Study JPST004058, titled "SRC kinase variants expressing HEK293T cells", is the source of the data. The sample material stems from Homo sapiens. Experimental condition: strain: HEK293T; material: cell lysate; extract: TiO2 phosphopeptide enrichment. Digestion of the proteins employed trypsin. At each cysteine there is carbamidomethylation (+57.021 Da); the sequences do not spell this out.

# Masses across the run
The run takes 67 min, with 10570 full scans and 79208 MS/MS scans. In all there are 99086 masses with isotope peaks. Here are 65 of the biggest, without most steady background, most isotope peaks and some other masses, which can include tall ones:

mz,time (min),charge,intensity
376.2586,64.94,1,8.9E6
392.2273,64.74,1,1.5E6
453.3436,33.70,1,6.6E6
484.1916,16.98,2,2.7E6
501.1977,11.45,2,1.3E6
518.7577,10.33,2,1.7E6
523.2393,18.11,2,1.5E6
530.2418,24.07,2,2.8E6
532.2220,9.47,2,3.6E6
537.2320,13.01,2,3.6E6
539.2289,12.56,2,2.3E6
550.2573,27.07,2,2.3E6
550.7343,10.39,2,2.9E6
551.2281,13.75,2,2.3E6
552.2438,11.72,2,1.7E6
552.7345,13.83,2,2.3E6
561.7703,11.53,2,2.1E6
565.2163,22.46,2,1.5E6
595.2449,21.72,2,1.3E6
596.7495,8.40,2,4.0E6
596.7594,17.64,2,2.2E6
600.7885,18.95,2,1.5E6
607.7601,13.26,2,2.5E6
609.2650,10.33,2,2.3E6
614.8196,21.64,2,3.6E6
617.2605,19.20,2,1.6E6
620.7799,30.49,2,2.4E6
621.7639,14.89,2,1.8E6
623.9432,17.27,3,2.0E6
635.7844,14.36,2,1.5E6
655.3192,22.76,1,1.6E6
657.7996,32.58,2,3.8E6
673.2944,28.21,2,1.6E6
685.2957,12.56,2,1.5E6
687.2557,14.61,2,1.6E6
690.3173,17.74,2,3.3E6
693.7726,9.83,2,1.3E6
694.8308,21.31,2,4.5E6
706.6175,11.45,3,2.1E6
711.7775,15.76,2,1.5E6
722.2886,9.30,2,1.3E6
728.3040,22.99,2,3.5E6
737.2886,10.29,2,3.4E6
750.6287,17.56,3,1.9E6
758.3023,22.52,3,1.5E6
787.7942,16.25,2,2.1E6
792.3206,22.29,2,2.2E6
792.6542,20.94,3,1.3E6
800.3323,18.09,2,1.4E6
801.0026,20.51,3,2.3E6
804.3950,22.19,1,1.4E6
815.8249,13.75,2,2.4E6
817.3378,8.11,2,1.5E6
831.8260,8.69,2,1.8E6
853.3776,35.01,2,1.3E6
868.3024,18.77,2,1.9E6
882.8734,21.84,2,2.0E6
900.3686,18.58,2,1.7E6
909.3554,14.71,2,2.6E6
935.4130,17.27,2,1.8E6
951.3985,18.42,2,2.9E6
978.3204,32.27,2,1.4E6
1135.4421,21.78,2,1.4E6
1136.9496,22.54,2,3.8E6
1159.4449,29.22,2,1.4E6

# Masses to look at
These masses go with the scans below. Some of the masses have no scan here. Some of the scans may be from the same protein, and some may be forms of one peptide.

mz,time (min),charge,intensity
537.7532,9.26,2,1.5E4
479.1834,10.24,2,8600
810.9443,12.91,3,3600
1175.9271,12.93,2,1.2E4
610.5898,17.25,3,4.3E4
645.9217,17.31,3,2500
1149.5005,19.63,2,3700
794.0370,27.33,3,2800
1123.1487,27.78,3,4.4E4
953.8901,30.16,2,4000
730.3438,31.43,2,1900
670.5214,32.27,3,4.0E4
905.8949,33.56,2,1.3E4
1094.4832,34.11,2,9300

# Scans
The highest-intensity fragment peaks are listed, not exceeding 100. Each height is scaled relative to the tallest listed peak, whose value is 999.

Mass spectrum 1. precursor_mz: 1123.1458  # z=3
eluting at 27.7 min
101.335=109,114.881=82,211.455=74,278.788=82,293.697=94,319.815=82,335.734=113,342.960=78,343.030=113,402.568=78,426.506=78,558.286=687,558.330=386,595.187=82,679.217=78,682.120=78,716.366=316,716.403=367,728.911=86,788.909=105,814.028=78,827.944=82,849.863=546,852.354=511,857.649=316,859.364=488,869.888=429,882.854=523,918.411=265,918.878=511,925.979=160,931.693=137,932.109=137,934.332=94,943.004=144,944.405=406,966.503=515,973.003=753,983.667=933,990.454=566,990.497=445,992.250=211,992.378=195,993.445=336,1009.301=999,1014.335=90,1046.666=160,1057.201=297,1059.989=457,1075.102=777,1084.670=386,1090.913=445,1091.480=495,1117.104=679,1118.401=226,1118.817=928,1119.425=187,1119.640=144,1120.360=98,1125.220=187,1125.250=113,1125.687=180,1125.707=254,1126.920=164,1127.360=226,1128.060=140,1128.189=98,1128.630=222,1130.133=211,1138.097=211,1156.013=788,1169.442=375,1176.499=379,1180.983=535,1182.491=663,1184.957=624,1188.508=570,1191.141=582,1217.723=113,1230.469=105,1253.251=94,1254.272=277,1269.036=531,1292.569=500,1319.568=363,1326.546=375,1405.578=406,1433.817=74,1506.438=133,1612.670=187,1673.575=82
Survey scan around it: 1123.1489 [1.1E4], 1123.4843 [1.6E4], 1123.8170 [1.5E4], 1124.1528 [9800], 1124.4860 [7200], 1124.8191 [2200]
Identified fragments: y5 at 558.286; y7 at 716.366; y9 at 918.411; b8 at 944.405; y20-H3PO4²⁺ at 993.445; b21-H2O²⁺ at 1180.983; b23²⁺ at 1269.036; y25²⁺ at 1319.568; b24²⁺ at 1326.546; b26²⁺ at 1405.578
ID: REESPMDVDQPS(ph)PSAQDTQSIASDGTPQGEK (confidence 40%); or REESPMDVDQPSPSAQDTQS(ph)IASDGTPQGEK (confidence 10%)
From: E3 ubiquitin-protein ligase HUWE1 (HUWE1, Q7Z6Z7), if the peptide is right

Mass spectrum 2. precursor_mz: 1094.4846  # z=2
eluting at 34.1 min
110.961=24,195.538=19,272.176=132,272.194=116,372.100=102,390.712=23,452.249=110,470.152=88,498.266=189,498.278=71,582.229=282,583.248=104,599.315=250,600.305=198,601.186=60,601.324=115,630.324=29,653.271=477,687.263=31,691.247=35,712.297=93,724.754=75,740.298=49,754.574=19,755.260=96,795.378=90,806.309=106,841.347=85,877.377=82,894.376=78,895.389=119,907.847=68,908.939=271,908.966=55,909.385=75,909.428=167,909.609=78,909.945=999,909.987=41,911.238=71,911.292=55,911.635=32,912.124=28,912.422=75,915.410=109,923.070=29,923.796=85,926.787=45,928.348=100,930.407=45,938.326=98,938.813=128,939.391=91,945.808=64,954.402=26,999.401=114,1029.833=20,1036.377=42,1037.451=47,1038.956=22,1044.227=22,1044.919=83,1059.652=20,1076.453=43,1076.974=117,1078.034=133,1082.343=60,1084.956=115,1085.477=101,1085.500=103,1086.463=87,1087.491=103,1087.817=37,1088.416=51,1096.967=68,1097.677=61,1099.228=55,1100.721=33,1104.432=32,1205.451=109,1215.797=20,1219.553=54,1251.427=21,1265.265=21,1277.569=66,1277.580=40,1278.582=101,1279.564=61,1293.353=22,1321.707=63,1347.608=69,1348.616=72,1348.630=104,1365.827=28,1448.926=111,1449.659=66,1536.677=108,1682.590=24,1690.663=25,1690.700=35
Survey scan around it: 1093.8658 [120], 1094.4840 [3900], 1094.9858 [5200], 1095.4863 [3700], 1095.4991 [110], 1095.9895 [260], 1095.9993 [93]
Identified fragments: y2 at 272.176; b2 at 372.100; y4 at 498.266; b4 at 582.229; y5 at 599.315; b5 at 653.271; b6 at 740.298; b7 at 841.347; b8-H2O at 894.376; y17²⁺ at 908.939; b9 at 999.401; parent-H2O²⁺ at 1085.477; y12 at 1347.608; y12 isotope at 1348.616; b15 at 1690.700
ID: Y(ph)QPLASTASDNDFVTPEPR (confidence 99%)
From: Condensin complex subunit 1 (NCAPD2, Q15021)

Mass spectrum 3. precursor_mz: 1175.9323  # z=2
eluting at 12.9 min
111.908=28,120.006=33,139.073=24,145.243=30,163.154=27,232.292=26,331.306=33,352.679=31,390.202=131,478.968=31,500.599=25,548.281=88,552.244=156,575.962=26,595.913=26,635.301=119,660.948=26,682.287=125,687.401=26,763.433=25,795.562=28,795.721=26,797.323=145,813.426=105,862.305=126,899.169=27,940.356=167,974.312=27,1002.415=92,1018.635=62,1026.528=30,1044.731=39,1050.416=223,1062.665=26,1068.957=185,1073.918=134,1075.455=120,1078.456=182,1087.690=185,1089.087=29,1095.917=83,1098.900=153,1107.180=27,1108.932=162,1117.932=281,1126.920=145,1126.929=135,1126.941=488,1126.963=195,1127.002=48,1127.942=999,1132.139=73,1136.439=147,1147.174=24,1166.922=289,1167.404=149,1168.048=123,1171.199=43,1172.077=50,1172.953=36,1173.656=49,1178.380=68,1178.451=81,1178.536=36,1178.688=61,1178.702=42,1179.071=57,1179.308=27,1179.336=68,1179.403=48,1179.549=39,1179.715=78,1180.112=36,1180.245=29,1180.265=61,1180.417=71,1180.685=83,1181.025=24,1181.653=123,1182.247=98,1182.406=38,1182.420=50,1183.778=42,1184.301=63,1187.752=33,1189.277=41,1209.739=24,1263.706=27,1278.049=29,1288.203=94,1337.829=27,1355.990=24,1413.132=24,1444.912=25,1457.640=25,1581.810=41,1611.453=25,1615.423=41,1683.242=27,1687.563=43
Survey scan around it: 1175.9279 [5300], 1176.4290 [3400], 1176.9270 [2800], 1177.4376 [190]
Identified fragments: y4 at 390.202; y6 at 548.281; b5 at 552.244; y7 at 635.301; b9 at 940.356; y21-NH3²⁺ at 1098.900; parent-H3PO4²⁺ at 1126.941; parent-H2O²⁺ at 1166.922; parent-NH3²⁺ at 1167.404
ID: HLDGEEDGSS(ph)DQS(ph)QASGTTGGR (confidence 50%)
From: Melanoma-associated antigen D2 (MAGED2, Q9UNF1), if the peptide is right

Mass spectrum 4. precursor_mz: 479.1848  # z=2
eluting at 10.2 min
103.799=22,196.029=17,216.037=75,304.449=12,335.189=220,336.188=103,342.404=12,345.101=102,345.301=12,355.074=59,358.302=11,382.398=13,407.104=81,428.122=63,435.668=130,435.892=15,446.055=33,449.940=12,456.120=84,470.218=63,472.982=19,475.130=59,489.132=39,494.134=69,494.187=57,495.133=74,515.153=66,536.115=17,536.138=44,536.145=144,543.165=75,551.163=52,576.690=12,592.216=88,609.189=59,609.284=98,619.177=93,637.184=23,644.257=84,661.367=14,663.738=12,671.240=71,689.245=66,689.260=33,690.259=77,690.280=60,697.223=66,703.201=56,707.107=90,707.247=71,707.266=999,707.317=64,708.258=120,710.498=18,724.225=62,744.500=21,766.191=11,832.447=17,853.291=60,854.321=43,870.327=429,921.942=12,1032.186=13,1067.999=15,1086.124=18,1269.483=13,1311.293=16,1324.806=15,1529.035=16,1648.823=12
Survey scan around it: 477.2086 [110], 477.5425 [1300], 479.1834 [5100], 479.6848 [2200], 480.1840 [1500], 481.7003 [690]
Identified fragments: y3 at 335.189; int YY(ph) at 407.104; y6²⁺ at 435.668; b3 at 494.134; int YY(ph)E at 536.145; y5-H2O at 689.260; y5 at 707.266; b5 at 724.225; y6 at 870.327
ID: SYY(ph)ETSK (confidence 95%)
From: Melanoma-associated antigen D2 (MAGED2, Q9UNF1)

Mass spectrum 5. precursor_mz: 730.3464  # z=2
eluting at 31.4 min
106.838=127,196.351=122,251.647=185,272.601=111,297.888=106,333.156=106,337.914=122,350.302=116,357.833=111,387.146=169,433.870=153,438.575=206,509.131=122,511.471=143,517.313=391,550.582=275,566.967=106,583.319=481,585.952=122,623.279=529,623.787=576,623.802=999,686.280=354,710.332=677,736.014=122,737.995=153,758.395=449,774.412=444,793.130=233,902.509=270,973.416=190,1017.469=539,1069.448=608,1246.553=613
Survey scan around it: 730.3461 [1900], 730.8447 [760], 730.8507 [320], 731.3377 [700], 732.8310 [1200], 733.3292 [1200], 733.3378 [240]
Identified fragments: y5 at 517.313; y10²⁺ at 623.279; b5 at 686.280; y7 at 774.412
ID: TLVEY(ph)QELTGAR (confidence 90%)
From: RNA-binding protein Nova-1 (NOVA1, P51513) (or a close relative)

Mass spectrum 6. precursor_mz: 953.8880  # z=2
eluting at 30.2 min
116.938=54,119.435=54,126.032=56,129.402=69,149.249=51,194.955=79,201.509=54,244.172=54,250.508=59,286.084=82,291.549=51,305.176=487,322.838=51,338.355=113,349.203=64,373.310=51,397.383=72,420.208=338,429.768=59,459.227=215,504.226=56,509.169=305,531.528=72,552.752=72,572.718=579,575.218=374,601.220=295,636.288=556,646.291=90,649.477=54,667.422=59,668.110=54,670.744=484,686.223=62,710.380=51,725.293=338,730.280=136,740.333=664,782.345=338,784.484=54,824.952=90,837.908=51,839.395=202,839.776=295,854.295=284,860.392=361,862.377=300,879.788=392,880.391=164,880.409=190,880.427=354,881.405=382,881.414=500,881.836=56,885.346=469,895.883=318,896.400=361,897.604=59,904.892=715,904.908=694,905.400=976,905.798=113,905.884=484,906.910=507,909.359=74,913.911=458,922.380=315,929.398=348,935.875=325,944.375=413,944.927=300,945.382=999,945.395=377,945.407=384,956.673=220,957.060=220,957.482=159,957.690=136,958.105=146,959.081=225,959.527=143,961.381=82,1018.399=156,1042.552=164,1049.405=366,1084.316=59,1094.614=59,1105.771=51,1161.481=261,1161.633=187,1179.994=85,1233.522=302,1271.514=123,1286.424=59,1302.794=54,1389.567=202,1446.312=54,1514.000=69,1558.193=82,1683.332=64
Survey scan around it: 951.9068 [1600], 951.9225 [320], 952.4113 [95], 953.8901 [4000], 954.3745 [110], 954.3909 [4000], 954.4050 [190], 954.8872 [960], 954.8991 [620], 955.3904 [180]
Identified fragments: y3 at 305.176; y4 at 420.208; b5-H2O at 601.220; y6 at 636.288; y8-H2O at 862.377; y8 at 880.409; y15²⁺ at 885.346; parent-H3PO4²⁺ at 904.892; parent-H3PO4²⁺ isotope at 905.400; b8-H3PO4 at 929.398; parent-NH3²⁺ at 945.382; b10 at 1271.514; y12 at 1389.567
ID: HCGYTQLS(ph)PFSEDSAK (confidence 75%); or HCGYT(ph)QLSPFSEDSAK (confidence 15%)
From: Ubiquitin carboxyl-terminal hydrolase 54 (USP54, Q70EL1)

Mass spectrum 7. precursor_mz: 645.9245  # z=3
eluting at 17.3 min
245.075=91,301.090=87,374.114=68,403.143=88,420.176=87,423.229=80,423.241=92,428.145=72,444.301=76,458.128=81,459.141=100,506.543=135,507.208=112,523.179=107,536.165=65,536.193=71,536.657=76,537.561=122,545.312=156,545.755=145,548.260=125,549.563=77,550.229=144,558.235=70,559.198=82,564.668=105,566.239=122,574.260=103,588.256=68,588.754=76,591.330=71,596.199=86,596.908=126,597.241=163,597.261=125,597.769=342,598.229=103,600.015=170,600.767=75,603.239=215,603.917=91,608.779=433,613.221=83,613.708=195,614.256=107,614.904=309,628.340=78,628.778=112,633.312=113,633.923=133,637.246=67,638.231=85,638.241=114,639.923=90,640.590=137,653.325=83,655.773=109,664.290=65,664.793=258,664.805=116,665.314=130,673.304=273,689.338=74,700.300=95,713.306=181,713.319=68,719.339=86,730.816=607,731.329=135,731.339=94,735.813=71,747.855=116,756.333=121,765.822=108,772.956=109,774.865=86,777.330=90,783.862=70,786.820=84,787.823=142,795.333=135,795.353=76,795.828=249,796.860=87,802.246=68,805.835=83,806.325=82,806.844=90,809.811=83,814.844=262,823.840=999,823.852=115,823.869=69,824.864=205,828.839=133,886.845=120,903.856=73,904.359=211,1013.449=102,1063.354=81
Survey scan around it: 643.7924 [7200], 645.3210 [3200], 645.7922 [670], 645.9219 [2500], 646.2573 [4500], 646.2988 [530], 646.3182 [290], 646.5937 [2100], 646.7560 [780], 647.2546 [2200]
Identified fragments: y7²⁺ at 423.229; y3 at 444.301; b4-H2O at 458.128; y13³⁺ at 549.563; y9²⁺ at 608.779; parent-H2O³⁺ at 639.923; y10-H2O²⁺ at 664.290; y10-NH3²⁺ at 664.793; y10²⁺ at 673.304; y11²⁺ at 730.816; y12-NH3²⁺ at 786.820; y12²⁺ at 795.333; y12²⁺ isotope at 795.828; y13-H2O²⁺ at 814.844; y13²⁺ at 823.840; y14²⁺ at 903.856
ID: ECGEDEQY(ph)SAENLRR (confidence 99%)
From: Ubiquitin carboxyl-terminal hydrolase 54 (USP54, Q70EL1)

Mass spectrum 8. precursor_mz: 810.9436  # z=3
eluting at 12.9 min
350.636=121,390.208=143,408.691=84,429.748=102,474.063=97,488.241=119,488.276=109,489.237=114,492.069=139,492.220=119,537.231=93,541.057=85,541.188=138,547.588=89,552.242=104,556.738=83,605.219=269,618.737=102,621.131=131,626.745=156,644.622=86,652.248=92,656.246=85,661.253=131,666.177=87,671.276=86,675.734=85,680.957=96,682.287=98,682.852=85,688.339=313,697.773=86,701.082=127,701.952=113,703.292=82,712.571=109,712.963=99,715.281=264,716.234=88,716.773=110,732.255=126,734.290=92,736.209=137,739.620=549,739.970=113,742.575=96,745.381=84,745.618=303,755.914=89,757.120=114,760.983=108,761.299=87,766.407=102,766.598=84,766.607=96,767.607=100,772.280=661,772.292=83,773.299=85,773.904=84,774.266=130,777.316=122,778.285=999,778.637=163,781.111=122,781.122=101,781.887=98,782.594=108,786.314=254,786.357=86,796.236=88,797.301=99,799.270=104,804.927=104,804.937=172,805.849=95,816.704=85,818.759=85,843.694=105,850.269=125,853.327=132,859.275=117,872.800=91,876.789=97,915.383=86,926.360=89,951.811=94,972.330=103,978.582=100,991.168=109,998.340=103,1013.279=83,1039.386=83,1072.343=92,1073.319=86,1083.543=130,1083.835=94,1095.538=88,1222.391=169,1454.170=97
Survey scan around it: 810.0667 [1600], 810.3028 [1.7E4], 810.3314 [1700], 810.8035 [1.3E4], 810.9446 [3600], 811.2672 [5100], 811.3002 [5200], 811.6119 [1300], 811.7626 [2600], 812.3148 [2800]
Identified fragments: y4 at 390.208; y10²⁺ at 541.188; b5 at 552.242; y11²⁺ at 605.219; b12-H3PO4²⁺ at 626.745; b12²⁺ at 675.734; y8-H3PO4 at 688.339; y7 at 715.281; b14-H3PO4²⁺ at 774.266; parent-H3PO4³⁺ at 778.285; y8 at 786.314; parent-H2O³⁺ at 804.937; b15-NH3²⁺ at 850.269; b8 at 853.327; b18-H3PO4²⁺ at 972.330; b11 at 1222.391
ID: HLDGEEDGS(ph)SDQS(ph)QAS(ph)GTTGGR (confidence 35%); or HLDGEEDGS(ph)SDQS(ph)QASGT(ph)TGGR (confidence 20%); or HLDGEEDGSS(ph)DQS(ph)QAS(ph)GTTGGR (confidence 15%); or HLDGEEDGSS(ph)DQS(ph)QASGT(ph)TGGR (confidence 10%)
From: Melanoma-associated antigen D2 (MAGED2, Q9UNF1), if the peptide is right

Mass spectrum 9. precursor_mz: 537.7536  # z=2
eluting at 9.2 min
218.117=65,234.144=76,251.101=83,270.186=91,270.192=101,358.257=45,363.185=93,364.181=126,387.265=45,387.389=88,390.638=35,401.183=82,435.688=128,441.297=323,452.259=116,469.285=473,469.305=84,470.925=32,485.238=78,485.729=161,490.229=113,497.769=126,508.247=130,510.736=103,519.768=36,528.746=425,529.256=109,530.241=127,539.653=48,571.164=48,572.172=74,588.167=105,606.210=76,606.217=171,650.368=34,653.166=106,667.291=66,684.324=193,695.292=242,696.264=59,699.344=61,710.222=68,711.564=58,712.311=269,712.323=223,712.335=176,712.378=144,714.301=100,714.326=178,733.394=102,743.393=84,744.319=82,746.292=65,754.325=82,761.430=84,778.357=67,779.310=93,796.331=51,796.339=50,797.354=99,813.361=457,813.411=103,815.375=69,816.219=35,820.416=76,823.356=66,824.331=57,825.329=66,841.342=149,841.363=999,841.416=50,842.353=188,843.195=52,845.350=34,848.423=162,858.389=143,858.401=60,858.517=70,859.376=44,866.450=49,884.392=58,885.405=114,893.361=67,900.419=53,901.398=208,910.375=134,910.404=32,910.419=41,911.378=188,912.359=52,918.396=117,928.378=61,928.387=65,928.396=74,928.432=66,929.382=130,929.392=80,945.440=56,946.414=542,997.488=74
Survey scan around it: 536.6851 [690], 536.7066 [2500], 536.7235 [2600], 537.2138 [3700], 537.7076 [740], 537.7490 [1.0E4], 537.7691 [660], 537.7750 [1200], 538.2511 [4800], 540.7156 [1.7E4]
Identified fragments: y2 at 234.144; b2 at 270.192; y3 at 363.185; b4-NH3 at 452.259; b4 at 469.285; parent-H2O²⁺ at 528.746; int AQY(ph)E at 572.172; int QY(ph)ES at 588.167; y4 at 606.217; a5 at 684.324; b5-NH3 at 695.292; b5 at 712.323; a6 at 813.361; b6-H2O at 823.356; b6-NH3 at 824.331; b6 at 841.363; b7-H2O at 910.375; b7-NH3 at 911.378; y7 at 918.396; b7 at 928.396; b7 isotope at 929.392
ID: RLAQY(ph)ESK (confidence 99%)
From: Elongation factor 1-beta (EEF1B2, P24534)

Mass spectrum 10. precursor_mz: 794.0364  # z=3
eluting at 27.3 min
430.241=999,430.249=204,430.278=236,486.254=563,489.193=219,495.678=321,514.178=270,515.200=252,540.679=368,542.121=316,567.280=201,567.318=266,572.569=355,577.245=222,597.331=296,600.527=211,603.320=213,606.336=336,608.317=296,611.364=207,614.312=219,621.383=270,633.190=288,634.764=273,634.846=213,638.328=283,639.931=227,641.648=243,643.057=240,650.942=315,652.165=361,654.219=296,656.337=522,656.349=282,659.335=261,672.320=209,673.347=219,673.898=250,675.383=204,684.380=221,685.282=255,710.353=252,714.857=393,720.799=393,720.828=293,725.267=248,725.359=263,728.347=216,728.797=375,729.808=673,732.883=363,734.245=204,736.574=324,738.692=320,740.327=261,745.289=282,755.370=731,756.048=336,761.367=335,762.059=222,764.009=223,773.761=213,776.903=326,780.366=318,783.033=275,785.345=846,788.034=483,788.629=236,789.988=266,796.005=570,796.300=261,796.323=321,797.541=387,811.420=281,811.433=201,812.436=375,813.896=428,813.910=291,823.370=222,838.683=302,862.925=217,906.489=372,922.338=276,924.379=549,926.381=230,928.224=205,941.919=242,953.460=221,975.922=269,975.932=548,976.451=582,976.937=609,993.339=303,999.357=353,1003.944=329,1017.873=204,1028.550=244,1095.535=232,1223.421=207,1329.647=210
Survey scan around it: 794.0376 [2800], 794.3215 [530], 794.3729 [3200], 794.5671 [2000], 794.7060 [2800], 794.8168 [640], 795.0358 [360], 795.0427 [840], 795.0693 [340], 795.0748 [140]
Identified fragments: y4 at 430.241; b4 at 486.254; y10²⁺ at 577.245; b11²⁺ at 614.312; y11²⁺ at 634.764; y6-H2O at 638.328; y6 at 656.337; y12²⁺ at 685.282; y7-H3PO4 at 725.359; y13²⁺ at 728.797; parent-H3PO4³⁺ at 761.367; y14²⁺ at 785.345; parent-H2O³⁺ at 788.034; b7 at 811.420; b15-H3PO4²⁺ at 813.896; b8-H2O at 906.489; y8 at 924.379; b17²⁺ at 975.932; y18-NH3²⁺ at 1003.944; b10-NH3 at 1095.535
ID: EKVEPEVLSTDTQTS(ph)PEPGTR (confidence 95%)
From: Lysine-specific demethylase 5A (KDM5A, P29375)

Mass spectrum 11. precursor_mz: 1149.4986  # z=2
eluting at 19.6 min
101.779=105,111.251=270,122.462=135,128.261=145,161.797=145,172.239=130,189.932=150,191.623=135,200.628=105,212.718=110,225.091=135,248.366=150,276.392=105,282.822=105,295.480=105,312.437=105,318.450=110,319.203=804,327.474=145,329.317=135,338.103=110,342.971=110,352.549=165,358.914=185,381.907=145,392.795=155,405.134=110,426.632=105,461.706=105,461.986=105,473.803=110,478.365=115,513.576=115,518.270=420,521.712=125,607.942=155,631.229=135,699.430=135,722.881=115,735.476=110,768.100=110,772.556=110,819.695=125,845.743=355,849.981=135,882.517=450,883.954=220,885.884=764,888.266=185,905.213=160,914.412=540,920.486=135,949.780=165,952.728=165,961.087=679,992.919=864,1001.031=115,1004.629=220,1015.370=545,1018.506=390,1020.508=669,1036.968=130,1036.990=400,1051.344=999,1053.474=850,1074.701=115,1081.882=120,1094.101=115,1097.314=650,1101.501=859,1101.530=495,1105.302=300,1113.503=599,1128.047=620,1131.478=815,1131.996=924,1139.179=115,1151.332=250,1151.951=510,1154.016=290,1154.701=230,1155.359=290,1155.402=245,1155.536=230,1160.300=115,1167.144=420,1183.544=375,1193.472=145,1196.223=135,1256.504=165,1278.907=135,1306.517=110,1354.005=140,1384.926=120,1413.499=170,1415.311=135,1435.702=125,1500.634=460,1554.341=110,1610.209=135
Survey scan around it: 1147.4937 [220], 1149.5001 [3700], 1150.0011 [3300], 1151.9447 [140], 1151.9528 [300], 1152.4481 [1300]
Identified fragments: y6 at 518.270; y20²⁺ at 885.884; b9 at 914.412; y12 at 1018.506; b12 at 1113.503; y14 at 1256.504
ID: EVSPDPSTTGAAS(ph)PASSSAGGSAAR (confidence 60%); or EVSPDPSTT(ph)GAASPASSSAGGSAAR (confidence 5%); or EVSPDPST(ph)TGAASPASSSAGGSAAR (confidence 5%); or EVSPDPS(ph)TTGAASPASSSAGGSAAR (confidence 5%)
From: Endothelial transcription factor GATA-2 (GATA2, P23769)

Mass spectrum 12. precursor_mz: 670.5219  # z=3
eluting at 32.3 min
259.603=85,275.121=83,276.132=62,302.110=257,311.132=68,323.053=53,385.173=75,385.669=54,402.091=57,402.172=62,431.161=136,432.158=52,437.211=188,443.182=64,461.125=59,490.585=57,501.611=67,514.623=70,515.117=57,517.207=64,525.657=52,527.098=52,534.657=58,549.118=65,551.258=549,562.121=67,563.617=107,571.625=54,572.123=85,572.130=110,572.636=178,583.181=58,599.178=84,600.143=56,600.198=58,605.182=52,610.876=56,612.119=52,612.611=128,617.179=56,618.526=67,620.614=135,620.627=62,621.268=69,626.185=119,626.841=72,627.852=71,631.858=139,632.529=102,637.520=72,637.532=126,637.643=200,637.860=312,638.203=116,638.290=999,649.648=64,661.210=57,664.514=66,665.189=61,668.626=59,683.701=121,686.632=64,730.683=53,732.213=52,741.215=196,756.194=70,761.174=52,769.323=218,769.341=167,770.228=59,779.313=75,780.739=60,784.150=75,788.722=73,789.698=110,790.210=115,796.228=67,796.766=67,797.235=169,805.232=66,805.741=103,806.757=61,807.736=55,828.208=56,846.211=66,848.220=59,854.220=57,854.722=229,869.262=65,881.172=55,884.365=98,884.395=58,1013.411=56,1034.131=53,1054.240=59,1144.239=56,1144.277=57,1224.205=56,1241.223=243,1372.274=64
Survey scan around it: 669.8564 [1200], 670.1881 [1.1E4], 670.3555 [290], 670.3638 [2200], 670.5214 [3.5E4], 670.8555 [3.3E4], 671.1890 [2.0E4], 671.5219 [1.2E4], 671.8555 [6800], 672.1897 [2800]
Identified fragments: none
ID: unknown

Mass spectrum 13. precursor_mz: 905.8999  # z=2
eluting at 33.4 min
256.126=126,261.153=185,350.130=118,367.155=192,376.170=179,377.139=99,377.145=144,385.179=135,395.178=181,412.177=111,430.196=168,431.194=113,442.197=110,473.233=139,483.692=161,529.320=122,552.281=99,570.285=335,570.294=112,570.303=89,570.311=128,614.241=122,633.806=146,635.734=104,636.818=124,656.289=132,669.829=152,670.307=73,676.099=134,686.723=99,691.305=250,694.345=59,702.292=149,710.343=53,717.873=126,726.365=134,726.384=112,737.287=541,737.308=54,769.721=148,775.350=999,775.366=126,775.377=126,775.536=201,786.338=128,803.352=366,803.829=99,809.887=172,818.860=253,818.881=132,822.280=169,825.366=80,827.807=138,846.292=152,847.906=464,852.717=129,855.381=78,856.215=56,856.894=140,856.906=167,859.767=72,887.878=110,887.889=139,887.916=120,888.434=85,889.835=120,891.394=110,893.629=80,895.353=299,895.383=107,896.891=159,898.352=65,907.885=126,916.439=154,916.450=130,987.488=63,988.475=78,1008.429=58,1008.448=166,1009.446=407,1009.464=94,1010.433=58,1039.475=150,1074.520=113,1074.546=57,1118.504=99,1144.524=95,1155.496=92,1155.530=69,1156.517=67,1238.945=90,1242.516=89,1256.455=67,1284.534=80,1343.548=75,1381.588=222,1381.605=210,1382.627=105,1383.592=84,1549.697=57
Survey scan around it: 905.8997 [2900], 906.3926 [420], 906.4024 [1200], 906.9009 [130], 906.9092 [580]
Identified fragments: y2 at 261.153; b5-H2O at 412.177; b5 at 430.196; y4 at 473.233; y5-H2O at 552.281; y5 at 570.285; b7 at 656.289; y12²⁺ at 691.305; y14-H3PO4²⁺ at 726.365; y6 at 737.287; y14²⁺ at 775.350; a8 at 775.366; b8 at 803.352; y15²⁺ at 818.860; parent-H3PO4²⁺ at 856.906; y8 at 895.353; parent-H2O²⁺ at 896.891; b9 at 916.439; b10 at 987.488; y9 at 1008.448; b11 at 1074.520; y10 at 1155.496; y11 at 1284.534; y12 at 1381.605; y14 at 1549.697
ID: SSSPAPEFLASS(ph)PPDNK (confidence 95%); or SSSPAPEFLAS(ph)SPPDNK (confidence 5%)
From: FERM, ARHGEF and pleckstrin domain-containing protein 1 (FARP1, Q9Y4F1)

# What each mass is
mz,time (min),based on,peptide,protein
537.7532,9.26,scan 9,RLAQY(ph)ESK,EEF1B2
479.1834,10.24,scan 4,SYY(ph)ETSK,MAGED2
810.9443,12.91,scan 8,HLDGEEDGS(ph)SDQS(ph)QAS(ph)GTTGGR (only a guess),"MAGED2, if the peptide is right"
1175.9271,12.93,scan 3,HLDGEEDGSS(ph)DQS(ph)QASGTTGGR (uncertain),"MAGED2, if the peptide is right"
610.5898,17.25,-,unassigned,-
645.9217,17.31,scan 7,ECGEDEQY(ph)SAENLRR,USP54
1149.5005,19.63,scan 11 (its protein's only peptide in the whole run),EVSPDPSTTGAAS(ph)PASSSAGGSAAR (site uncertain),GATA2 (rests on one peptide)
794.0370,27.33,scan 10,EKVEPEVLSTDTQTS(ph)PEPGTR,KDM5A
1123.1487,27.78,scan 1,REESPMDVDQPS(ph)PSAQDTQSIASDGTPQGEK (only a guess),"HUWE1, if the peptide is right"
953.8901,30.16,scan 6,HCGYTQLS(ph)PFSEDSAK (site uncertain),USP54
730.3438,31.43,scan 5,TLVEY(ph)QELTGAR,NOVA1 (or a close relative)
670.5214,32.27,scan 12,unassigned,-
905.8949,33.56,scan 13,SSSPAPEFLASS(ph)PPDNK (site uncertain),FARP1
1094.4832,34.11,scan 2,Y(ph)QPLASTASDNDFVTPEPR,NCAPD2

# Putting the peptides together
- Scans 6 and 7: 2 peptides of Ubiquitin carboxyl-terminal hydrolase 54 (USP54, Q70EL1). These scans cover residues 596-611 and 1400-1414 of its 1684 residues.